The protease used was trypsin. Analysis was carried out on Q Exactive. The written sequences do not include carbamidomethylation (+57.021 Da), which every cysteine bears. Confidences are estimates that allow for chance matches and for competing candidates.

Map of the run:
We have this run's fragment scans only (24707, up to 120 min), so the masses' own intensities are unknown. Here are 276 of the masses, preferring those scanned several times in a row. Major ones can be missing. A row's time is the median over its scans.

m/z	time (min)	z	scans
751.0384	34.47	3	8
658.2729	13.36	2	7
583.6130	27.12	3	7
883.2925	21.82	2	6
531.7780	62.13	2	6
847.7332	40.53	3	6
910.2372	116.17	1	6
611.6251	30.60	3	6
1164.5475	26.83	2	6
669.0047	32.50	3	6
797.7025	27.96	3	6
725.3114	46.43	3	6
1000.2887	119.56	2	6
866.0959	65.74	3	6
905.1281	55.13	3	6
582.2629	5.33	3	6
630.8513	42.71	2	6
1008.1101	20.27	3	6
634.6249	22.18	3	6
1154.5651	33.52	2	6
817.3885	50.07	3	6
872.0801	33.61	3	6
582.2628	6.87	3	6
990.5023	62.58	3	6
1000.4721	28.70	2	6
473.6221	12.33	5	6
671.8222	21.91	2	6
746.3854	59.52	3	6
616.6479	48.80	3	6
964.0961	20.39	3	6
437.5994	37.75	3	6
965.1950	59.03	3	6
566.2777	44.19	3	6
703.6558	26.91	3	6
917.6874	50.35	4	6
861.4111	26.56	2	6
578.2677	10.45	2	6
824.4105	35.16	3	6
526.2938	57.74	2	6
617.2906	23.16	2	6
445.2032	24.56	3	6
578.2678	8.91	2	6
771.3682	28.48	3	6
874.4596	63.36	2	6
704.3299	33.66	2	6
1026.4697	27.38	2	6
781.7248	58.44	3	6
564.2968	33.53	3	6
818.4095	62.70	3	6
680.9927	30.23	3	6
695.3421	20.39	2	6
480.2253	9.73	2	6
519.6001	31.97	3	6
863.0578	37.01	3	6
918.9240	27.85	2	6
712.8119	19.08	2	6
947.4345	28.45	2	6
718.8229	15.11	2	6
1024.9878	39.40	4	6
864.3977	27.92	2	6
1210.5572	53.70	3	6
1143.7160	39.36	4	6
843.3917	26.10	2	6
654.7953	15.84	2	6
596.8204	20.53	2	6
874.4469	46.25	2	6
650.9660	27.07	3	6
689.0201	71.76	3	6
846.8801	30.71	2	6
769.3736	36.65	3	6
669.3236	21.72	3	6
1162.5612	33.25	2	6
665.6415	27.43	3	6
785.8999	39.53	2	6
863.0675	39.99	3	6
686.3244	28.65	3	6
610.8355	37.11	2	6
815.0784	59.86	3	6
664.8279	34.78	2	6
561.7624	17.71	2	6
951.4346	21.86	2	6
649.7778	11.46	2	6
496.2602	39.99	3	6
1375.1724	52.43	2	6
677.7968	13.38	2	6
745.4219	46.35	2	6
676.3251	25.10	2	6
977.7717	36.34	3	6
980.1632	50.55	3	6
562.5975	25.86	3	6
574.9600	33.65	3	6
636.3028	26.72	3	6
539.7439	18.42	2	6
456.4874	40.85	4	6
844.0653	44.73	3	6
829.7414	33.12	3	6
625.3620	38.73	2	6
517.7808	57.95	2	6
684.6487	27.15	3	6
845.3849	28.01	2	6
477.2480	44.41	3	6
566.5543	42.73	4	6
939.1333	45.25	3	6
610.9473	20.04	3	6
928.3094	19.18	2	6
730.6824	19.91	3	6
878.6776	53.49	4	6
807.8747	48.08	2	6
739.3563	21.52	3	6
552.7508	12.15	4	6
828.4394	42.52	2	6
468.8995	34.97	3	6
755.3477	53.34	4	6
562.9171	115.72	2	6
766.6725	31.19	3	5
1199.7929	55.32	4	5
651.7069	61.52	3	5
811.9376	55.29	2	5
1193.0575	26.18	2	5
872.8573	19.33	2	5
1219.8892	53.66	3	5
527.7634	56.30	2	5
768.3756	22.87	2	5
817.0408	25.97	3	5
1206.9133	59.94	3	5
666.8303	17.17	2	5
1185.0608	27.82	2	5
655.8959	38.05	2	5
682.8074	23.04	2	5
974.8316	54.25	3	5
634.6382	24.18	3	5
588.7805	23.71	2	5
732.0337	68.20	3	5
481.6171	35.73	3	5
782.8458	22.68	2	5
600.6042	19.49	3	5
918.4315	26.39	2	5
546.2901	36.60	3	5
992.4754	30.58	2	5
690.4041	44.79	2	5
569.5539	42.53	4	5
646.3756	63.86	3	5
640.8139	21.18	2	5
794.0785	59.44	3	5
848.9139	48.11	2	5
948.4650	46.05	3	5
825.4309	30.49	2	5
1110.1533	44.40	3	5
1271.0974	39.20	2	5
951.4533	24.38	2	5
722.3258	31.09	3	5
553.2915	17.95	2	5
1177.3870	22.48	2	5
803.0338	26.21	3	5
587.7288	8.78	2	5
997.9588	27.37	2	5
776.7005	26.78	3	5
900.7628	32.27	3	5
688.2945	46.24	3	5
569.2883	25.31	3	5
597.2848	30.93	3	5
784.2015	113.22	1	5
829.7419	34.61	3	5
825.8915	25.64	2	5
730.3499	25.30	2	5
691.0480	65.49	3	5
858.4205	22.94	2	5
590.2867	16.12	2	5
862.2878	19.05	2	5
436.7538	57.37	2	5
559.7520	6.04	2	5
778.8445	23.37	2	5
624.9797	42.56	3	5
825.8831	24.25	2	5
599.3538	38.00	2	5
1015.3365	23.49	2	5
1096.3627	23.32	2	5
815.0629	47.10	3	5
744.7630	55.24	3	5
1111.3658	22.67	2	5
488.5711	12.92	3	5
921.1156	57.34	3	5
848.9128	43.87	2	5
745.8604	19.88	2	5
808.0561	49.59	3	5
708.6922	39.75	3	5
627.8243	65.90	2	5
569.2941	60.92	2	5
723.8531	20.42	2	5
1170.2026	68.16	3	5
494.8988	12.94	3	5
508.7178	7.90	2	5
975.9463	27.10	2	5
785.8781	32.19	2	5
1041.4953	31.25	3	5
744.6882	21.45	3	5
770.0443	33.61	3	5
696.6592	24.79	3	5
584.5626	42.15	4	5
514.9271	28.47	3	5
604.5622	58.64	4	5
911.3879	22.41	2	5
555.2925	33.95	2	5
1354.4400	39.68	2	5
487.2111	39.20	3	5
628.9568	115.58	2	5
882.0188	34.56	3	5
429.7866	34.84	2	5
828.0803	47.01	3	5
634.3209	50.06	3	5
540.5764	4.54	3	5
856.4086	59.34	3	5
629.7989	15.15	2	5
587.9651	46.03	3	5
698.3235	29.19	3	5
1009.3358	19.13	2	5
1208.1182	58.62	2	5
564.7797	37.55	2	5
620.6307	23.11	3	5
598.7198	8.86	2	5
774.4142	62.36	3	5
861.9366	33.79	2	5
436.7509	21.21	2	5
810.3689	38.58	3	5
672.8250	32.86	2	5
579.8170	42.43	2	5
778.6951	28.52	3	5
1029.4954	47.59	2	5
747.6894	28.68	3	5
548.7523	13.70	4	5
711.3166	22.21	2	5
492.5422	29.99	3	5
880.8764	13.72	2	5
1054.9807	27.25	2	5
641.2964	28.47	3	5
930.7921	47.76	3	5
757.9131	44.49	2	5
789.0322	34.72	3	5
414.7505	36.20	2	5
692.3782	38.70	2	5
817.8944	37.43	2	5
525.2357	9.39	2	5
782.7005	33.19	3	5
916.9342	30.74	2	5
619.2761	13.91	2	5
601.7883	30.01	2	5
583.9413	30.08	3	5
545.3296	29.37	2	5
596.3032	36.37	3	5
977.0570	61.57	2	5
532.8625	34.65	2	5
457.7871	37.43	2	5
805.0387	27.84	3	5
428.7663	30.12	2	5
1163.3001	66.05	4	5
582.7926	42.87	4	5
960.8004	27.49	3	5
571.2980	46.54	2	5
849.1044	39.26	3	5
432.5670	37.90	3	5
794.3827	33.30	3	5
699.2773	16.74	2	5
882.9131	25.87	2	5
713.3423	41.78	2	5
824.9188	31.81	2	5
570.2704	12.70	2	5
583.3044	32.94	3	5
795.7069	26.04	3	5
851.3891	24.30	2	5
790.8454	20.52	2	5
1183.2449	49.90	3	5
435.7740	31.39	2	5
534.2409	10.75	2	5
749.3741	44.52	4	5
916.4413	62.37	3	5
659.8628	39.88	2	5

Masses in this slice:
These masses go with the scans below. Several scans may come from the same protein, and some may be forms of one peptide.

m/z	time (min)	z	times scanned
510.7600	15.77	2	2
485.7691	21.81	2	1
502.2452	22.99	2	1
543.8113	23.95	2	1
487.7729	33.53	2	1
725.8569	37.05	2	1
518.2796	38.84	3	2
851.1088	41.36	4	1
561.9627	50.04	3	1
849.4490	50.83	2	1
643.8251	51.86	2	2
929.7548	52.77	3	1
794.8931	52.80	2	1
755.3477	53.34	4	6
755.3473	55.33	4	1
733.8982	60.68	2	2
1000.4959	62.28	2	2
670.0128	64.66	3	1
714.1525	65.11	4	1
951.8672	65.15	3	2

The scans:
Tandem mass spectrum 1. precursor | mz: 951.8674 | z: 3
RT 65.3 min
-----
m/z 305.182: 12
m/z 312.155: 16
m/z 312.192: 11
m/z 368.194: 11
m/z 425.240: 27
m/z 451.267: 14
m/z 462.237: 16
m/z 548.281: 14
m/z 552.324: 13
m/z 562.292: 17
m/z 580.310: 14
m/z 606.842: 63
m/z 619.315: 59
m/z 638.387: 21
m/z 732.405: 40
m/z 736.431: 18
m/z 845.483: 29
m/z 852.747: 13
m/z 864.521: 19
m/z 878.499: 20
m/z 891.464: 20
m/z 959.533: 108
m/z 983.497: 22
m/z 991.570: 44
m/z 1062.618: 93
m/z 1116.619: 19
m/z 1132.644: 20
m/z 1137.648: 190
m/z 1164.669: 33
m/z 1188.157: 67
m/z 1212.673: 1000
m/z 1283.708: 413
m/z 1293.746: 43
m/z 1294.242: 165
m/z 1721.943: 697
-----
Peaks accounted for: 305.182: y3, 312.155: internal PDV, 312.192: internal PIT, 368.194: internal PGVN, 425.240: internal PDVL, 462.237: b5-NH3, 548.281: y5, 562.292: b6-H2O, 580.310: b6, 606.842: y12²⁺, 619.315: y6, 732.405: y7, 845.483: y8, 891.464: b9, 959.533: y9, 1132.644: b11, 1137.648: y22²⁺, 1188.157: y23²⁺, 1212.673: y12, 1283.708: y13, 1721.943: y17
Match: GPNPITPDVLKPDLIAPGVNILAGWTGK (probable)

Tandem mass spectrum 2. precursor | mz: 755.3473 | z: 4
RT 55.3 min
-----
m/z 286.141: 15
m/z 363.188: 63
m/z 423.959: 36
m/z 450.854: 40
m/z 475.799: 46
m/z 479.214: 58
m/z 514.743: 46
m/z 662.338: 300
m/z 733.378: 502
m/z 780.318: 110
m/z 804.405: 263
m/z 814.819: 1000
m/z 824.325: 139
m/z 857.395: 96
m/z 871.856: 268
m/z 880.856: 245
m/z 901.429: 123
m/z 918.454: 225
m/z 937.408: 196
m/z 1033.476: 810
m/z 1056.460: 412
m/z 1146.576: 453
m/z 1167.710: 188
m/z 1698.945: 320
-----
Peaks accounted for: 363.188: y3, 479.214: b7²⁺, 662.338: y6, 733.378: y7, 780.318: b13²⁺, 804.405: y8, 814.819: b14-H2O²⁺, 871.856: b15-NH3²⁺, 901.429: y9-NH3, 918.454: y9, 1033.476: y10, 1056.460: b8, 1146.576: y11
Match: LHFHDCFVNGCDGSLLLDNAAGIESEK (probable)

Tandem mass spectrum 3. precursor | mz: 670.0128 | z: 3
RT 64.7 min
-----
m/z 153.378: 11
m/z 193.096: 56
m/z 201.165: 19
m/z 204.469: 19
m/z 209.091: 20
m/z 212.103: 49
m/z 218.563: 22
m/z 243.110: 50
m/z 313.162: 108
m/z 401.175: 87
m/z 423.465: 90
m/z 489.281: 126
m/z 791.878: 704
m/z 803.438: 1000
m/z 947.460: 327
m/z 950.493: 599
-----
Peaks accounted for: 212.103: internal PN, 243.110: b2, 489.281: y4, 803.438: y7, 950.493: y8
Match: NQLSGSIPNFFNSLSNLR (possible)

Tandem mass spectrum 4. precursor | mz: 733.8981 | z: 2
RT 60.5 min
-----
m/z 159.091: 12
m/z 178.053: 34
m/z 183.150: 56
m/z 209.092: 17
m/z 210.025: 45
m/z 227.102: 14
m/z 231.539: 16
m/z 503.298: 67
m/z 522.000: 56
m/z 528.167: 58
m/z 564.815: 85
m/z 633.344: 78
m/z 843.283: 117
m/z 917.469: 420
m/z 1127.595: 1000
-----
Peaks accounted for: 159.091: Imm-W, 209.092: b2-H2O, 227.102: b2, 503.298: y4, 917.469: y8, 1127.595: y10
Match: EPIPIDGLEGLWK (probable)

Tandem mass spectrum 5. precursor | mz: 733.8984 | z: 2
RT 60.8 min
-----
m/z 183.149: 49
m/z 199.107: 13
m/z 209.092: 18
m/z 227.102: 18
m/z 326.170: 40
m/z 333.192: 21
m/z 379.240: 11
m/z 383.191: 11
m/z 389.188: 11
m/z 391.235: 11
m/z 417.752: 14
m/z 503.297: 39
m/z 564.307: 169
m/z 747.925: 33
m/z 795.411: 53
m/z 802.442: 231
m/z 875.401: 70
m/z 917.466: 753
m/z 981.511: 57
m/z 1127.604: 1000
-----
The same precursor as scan 4 and at about the same time. The peaks in common include that scan's b2, y4, y8 and y10.
Peaks accounted for: 199.107: a2, 209.092: b2-H2O, 227.102: b2, 326.170: internal PID, 333.192: y2, 383.191: internal PIDG, 503.297: y4, 564.307: y10²⁺, 802.442: y7, 917.466: y8, 1127.604: y10
Match: EPIPIDGLEGLWK (confident)

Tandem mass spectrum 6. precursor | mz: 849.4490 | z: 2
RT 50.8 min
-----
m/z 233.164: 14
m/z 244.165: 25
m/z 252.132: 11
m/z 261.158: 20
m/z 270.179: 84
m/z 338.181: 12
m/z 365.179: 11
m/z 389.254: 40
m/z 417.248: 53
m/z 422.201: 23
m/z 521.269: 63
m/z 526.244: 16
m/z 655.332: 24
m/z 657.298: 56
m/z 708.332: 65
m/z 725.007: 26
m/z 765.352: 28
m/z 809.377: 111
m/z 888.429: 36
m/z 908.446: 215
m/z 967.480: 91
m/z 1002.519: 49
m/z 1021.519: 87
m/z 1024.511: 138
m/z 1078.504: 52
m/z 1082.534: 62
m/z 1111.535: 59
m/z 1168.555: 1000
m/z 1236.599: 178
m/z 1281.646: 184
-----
Peaks accounted for: 233.164: internal IF-CO, 244.165: y2, 261.158: internal IF, 270.179: b3, 389.254: a4, 417.248: b4, 521.269: y4, 967.480: y8, 1024.511: y9, 1111.535: y10, 1168.555: y11, 1281.646: y12
Match: GVIFIGSGPYSVYNPK (confident)
Likely also present: ESLESMLVTPTGDYR (2+), giving 338.181: y2, 708.332: y6, 809.377: y7, 908.446: y8, 1021.519: y9

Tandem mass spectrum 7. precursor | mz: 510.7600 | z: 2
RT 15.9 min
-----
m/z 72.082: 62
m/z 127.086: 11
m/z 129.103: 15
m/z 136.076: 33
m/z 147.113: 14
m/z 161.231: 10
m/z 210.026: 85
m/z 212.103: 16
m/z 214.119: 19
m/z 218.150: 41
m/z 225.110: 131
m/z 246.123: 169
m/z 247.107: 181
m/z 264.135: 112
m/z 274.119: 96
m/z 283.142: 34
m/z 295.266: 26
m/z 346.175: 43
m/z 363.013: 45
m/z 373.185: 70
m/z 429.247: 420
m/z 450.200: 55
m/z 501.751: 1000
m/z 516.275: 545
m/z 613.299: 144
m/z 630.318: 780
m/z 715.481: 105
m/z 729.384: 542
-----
Peaks accounted for: 72.082: Imm-V, 129.103: y1-H2O, 136.076: Imm-Y, 147.113: y1, 212.103: internal PN, 214.119: internal VN, 218.150: y2, 264.135: a2, 274.119: b2-H2O, 283.142: internal PNA, 373.185: b3-H2O, 429.247: y4, 501.751: p-H2O²⁺, 516.275: y5, 613.299: y6-NH3, 630.318: y6, 729.384: y7
Match: QYVNSPNAK (confident)

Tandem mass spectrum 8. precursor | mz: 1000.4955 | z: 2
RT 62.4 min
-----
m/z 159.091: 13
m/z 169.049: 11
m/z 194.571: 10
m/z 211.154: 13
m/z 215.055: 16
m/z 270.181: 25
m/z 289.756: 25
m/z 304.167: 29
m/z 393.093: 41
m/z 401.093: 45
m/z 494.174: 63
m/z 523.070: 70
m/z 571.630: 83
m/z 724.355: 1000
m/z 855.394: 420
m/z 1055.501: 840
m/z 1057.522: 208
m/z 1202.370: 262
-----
Peaks accounted for: 159.091: Imm-W, 270.181: b3, 724.355: y6, 855.394: y7, 1055.501: y9
Match: GVIWFDQVSLMPTDTYK (probable)

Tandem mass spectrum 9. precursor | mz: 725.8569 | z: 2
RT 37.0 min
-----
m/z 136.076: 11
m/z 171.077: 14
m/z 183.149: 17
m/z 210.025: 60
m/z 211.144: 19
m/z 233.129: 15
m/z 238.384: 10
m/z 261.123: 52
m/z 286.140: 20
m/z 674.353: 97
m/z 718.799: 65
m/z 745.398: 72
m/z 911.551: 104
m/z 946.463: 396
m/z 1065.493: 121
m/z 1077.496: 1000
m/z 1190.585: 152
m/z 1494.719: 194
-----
Peaks accounted for: 136.076: Imm-Y, 183.149: internal PI-CO, 211.144: internal PI, 233.129: a2, 261.123: b2, 674.353: y6, 745.398: y7, 946.463: y9, 1077.496: y10, 1190.585: y11
Match: YPIMSNALQNSGR (probable)

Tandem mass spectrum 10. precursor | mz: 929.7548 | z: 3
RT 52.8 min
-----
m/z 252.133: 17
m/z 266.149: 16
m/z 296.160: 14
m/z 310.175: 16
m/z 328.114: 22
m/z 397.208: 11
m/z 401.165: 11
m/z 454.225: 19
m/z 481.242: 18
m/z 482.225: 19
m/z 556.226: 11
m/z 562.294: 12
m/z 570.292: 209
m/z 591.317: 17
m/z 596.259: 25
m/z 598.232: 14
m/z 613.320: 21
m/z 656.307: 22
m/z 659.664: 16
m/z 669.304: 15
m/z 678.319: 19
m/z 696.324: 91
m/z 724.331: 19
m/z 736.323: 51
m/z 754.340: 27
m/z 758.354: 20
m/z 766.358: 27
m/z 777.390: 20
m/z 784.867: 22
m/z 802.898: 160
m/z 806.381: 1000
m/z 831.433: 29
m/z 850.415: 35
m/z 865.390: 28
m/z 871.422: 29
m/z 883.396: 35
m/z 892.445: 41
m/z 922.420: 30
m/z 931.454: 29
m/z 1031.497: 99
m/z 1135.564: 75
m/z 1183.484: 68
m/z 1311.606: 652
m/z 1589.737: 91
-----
Peaks accounted for: 310.175: y2, 328.114: internal PDD, 401.165: b4, 482.225: b5-H2O, 556.226: internal PDDID, 570.292: y4, 613.320: b6, 656.307: y11²⁺, 802.898: y14²⁺, 871.422: y7, 1183.484: b10, 1311.606: y11
Match: EGVDVIYSCCPPVPDDIDSVPYYK (probable)

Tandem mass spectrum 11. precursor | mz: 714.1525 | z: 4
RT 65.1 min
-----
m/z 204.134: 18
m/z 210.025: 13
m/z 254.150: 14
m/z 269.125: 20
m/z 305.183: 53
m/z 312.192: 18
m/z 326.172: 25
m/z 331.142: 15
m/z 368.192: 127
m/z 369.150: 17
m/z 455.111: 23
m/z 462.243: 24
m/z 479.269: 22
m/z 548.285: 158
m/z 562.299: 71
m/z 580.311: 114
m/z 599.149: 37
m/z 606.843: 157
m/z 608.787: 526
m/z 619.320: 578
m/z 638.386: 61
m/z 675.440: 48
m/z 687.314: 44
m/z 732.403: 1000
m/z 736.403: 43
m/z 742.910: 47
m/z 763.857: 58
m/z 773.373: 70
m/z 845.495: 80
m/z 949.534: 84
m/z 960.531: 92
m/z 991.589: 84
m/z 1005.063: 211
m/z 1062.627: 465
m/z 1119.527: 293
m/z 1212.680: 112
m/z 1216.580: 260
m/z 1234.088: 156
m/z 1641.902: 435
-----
Same neutral mass as scan 1, at another charge and at about the same time. Recurring here: scan 1's b6, y3, y5, y6, y7, y8, y12 and y12²⁺.
Peaks accounted for: 204.134: y2, 254.150: internal PGV, 269.125: b3, 305.183: y3, 312.192: internal PIT, 326.172: internal PDL, 368.192: internal PGVN, 462.243: b5-NH3, 479.269: b5, 548.285: y5, 562.299: b6-H2O, 580.311: b6, 606.843: y12²⁺, 619.320: y6, 732.403: y7, 845.495: y8, 1005.063: b20²⁺, 1212.680: y12, 1641.902: b16
Match: GPNPITPDVLKPDLIAPGVNILAGWTGK (probable)

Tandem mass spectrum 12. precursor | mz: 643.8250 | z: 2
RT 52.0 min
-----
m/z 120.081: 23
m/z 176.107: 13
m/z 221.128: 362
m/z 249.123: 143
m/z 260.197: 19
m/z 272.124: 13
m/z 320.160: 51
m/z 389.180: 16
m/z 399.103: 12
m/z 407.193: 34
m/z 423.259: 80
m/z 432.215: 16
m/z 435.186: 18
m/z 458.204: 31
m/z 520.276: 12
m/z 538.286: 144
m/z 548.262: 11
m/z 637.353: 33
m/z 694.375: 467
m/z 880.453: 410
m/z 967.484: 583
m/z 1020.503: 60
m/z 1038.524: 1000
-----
Peaks accounted for: 120.081: Imm-F, 221.128: a2, 249.123: b2, 260.197: y2, 272.124: internal GVD, 320.160: b3, 389.180: b4-H2O, 407.193: b4, 423.259: y3, 432.215: y7-NH3²⁺, 435.186: internal GVDY, 458.204: internal WGVD, 520.276: y4-H2O, 538.286: y4, 637.353: y5, 694.375: y6, 880.453: y7, 967.484: y8, 1038.524: y9
Match: TFASWGVDYLK (confident)

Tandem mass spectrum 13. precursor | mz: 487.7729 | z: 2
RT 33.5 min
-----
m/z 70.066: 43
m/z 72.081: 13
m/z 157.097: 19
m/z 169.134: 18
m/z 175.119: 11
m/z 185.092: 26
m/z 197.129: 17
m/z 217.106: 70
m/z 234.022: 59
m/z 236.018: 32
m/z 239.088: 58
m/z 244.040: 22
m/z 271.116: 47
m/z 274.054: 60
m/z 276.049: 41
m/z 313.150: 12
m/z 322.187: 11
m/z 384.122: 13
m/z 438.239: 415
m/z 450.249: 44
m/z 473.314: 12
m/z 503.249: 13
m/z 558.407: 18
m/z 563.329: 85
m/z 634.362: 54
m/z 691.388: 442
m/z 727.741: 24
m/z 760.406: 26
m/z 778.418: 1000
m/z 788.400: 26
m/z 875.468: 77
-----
Peaks accounted for: 70.066: Imm-P, 72.081: Imm-V, 157.097: internal PS-CO, 169.134: a2, 175.119: y1, 185.092: internal PS, 197.129: b2, 313.150: internal PSGA, 322.187: y2, 438.239: y8²⁺, 450.249: y3, 563.329: y4, 634.362: y5, 691.388: y6, 760.406: y7-H2O, 778.418: y7, 875.468: y8
Match: VPSGALQFR (confident)

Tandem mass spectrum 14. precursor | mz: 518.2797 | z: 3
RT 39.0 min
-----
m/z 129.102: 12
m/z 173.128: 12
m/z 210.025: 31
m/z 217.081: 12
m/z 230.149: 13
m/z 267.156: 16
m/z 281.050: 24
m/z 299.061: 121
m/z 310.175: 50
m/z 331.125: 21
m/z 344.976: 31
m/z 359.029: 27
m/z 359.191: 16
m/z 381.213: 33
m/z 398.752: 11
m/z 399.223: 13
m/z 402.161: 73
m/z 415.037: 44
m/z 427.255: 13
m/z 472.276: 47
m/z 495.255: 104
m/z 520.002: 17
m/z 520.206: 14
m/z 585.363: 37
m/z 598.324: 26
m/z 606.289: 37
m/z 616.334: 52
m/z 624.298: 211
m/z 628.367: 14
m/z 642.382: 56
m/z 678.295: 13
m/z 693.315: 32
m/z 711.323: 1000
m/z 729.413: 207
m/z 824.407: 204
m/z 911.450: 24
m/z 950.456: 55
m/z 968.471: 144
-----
Peaks accounted for: 129.102: y1-H2O, 217.081: internal SE, 230.149: b2, 310.175: y2, 331.125: internal SEN, 359.191: b3, 381.213: y3, 402.161: internal SENA, 472.276: b4, 495.255: y4, 585.363: b5, 606.289: y5-H2O, 624.298: y5, 642.382: b6, 693.315: y6-H2O, 711.323: y6, 729.413: b7, 824.407: y7, 911.450: y8, 950.456: y9-H2O, 968.471: y9
Match: TKELLGSLSENAYK (confident)

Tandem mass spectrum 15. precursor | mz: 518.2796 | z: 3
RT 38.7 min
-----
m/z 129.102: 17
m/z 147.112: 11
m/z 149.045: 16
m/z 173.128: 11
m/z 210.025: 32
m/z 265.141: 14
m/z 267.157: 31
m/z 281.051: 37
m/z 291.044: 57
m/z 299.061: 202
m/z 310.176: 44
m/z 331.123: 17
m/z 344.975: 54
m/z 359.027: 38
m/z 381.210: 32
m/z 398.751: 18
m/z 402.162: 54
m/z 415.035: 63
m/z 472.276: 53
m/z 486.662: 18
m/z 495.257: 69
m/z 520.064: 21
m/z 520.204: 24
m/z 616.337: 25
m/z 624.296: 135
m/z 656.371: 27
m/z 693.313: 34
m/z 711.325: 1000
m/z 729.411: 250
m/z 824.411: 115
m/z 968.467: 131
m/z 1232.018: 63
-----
The same precursor as scan 14 and at about the same time. Shared peaks include scan 14's b7, y2, y3, y4, y5, y6, y7 and y9.
Peaks accounted for: 129.102: y1-H2O, 147.112: y1, 310.176: y2, 331.123: internal SEN, 381.210: y3, 402.162: internal SENA, 472.276: b4, 495.257: y4, 624.296: y5, 693.313: y6-H2O, 711.325: y6, 729.411: b7, 824.411: y7, 968.467: y9
Match: TKELLGSLSENAYK (confident)

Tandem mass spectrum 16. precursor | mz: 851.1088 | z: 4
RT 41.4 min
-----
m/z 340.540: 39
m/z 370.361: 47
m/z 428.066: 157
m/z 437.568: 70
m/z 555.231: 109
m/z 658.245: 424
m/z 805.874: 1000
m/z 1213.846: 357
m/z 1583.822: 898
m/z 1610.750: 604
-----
Peaks accounted for: 658.245: b5, 805.874: y13²⁺, 1610.750: y13
Match: TCHCVPPGTSGNYEACPCYFNLTTHNSTR (possible)

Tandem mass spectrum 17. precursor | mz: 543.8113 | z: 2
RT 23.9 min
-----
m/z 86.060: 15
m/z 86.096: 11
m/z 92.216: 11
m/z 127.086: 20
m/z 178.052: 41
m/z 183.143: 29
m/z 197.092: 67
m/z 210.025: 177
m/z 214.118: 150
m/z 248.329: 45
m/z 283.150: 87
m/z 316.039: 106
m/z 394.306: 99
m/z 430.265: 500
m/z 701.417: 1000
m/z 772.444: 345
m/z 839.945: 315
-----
Peaks accounted for: 86.096: Imm-L/I, 197.092: b2-NH3, 214.118: b2, 430.265: y4, 701.417: y7, 772.444: y8
Match: VNTASIAPVSK (probable)

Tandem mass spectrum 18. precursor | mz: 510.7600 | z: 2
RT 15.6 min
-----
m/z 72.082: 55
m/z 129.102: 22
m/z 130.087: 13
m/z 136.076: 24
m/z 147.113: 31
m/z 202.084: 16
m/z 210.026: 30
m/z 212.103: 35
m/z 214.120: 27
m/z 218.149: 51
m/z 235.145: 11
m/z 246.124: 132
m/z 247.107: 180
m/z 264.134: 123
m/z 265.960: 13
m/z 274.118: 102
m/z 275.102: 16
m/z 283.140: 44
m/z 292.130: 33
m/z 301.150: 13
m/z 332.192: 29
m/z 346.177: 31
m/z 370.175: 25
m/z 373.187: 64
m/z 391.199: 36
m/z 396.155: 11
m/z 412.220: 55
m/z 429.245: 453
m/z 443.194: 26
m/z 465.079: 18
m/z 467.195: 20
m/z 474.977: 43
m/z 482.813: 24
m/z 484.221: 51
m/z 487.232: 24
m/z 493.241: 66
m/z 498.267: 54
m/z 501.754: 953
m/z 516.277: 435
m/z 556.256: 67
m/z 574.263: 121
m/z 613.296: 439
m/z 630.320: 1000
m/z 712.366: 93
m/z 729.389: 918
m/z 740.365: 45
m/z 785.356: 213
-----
Same precursor as scan 7 and at about the same time. The peaks in common include that scan's y1, y2, y4, y5, y6 and y7.
Peaks accounted for: 72.082: Imm-V, 129.102: y1-H2O, 130.087: y1-NH3, 136.076: Imm-Y, 147.113: y1, 212.103: internal PN, 214.120: internal VN, 218.149: y2, 264.134: a2, 274.118: b2-H2O, 275.102: b2-NH3, 283.140: internal PNA, 292.130: b2, 301.150: internal VNS, 332.192: y3, 370.175: internal SPNA, 373.187: b3-H2O, 391.199: b3, 412.220: y4-NH3, 429.245: y4, 487.232: b4-H2O, 498.267: y5-H2O, 501.754: p-H2O²⁺, 516.277: y5, 574.263: b5-H2O, 613.296: y6-NH3, 630.320: y6, 712.366: y7-NH3, 729.389: y7, 785.356: b7-H2O
Match: QYVNSPNAK (confident)

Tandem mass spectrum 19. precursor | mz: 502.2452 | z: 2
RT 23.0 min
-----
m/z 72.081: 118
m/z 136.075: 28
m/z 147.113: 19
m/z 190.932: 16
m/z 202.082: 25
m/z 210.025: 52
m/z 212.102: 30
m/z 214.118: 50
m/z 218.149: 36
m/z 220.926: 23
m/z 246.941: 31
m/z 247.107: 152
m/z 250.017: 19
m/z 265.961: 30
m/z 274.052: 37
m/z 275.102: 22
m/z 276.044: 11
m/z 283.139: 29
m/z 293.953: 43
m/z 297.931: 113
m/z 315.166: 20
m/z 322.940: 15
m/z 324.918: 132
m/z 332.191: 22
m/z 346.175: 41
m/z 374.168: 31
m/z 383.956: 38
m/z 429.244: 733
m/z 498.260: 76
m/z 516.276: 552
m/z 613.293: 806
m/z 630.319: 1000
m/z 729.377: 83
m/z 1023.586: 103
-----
Compared with scan 7, this peptide measures about 17.03 Da lighter. Shared peaks include scan 7's y1, y2, y4, y5, y6 and y7.
Peaks accounted for: 72.081: Imm-V, 136.075: Imm-Y, 147.113: y1, 202.082: internal NS, 212.102: internal PN, 214.118: internal VN, 218.149: y2, 247.107: a2, 275.102: b2, 283.139: internal PNA, 315.166: y3-NH3, 332.191: y3, 346.175: a3, 374.168: b3, 429.244: y4, 498.260: y5-H2O, 516.276: y5, 613.293: y6-NH3, 630.319: y6, 729.377: y7
Match: [Gln->pyro-Glu]-QYVNSPNAK (confident)

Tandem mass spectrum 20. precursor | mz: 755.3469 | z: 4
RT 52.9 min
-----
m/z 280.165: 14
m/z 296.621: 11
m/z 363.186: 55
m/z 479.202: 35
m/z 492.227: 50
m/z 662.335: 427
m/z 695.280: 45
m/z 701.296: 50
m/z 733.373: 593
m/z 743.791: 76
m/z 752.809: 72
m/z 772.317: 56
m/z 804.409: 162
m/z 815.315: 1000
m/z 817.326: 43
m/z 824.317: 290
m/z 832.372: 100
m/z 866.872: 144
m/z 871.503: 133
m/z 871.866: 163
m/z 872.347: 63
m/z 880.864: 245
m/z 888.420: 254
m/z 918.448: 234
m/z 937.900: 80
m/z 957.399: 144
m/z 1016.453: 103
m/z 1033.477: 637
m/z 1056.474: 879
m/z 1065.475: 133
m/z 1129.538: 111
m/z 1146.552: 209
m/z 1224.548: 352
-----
Same precursor as scan 2, but 2 min earlier. Shared peaks include scan 2's b8, y3, y6, y7, y8, y9, y10 and y11.
Peaks accounted for: 363.186: y3, 479.202: b7²⁺, 492.227: y4, 662.335: y6, 733.373: y7, 804.409: y8, 815.315: b14-NH3²⁺, 918.448: y9, 957.399: b7, 1016.453: y10-NH3, 1033.477: y10, 1056.474: b8, 1129.538: y11-NH3, 1146.552: y11
Match: LHFHDCFVNGCDGSLLLDNAAGIESEK (probable)

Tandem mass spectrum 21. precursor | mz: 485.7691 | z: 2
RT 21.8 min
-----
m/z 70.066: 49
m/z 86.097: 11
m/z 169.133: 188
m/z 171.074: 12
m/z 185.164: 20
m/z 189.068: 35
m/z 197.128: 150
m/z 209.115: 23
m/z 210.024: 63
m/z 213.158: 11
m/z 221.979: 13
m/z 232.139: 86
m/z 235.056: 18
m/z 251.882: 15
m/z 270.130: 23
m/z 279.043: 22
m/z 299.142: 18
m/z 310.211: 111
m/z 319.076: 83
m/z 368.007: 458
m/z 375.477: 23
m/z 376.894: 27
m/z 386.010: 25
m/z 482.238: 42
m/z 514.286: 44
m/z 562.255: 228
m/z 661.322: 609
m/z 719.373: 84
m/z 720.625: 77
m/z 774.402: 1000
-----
Peaks accounted for: -
Match: none found

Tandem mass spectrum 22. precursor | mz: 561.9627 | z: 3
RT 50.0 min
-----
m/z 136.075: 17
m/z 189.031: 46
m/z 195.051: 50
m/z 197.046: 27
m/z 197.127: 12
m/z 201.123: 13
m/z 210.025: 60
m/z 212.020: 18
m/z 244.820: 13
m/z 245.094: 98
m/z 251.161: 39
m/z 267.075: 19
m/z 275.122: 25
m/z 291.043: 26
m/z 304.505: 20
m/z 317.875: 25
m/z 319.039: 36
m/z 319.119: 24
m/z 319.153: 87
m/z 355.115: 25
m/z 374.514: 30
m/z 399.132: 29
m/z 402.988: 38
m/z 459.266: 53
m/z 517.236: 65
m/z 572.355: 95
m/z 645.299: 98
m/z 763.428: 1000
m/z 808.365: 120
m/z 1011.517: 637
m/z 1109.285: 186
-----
Peaks accounted for: 136.075: Imm-Y, 201.123: internal IS, 517.236: b5, 645.299: b6, 763.428: y7, 808.365: b7
Match: NPAYAQYISSTLISR (possible)

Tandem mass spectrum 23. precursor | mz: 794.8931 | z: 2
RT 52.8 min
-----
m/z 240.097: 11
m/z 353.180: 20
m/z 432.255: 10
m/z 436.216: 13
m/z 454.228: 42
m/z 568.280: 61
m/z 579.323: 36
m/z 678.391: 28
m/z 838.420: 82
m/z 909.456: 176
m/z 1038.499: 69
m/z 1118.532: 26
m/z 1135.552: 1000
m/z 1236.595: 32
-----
Peaks accounted for: 240.097: b2, 353.180: b3, 432.255: y4, 436.216: b4-H2O, 454.228: b4, 568.280: y10²⁺, 579.323: y5, 678.391: y6, 838.420: y7, 909.456: y8, 1038.499: y9, 1118.532: y10-NH3, 1135.552: y10, 1236.595: y11
Match: [Gln->pyro-Glu]-QQLTPEACVFSAVR (confident)

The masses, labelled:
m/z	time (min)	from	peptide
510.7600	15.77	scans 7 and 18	QYVNSPNAK
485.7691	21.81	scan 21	unassigned
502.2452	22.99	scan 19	[Gln->pyro-Glu]-QYVNSPNAK
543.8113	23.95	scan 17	VNTASIAPVSK
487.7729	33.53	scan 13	VPSGALQFR
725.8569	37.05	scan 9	YPIMSNALQNSGR
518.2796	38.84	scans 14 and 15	TKELLGSLSENAYK
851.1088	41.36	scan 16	TCHCVPPGTSGNYEACPCYFNLTTHNSTR (uncertain)
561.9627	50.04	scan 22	NPAYAQYISSTLISR (uncertain)
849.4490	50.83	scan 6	GVIFIGSGPYSVYNPK
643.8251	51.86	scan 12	TFASWGVDYLK
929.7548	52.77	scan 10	EGVDVIYSCCPPVPDDIDSVPYYK
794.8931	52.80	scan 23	[Gln->pyro-Glu]-QQLTPEACVFSAVR
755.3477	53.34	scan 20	LHFHDCFVNGCDGSLLLDNAAGIESEK
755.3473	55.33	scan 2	LHFHDCFVNGCDGSLLLDNAAGIESEK
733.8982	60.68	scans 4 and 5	EPIPIDGLEGLWK
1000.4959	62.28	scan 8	GVIWFDQVSLMPTDTYK
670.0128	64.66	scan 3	NQLSGSIPNFFNSLSNLR (uncertain)
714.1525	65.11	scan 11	GPNPITPDVLKPDLIAPGVNILAGWTGK
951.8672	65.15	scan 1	GPNPITPDVLKPDLIAPGVNILAGWTGK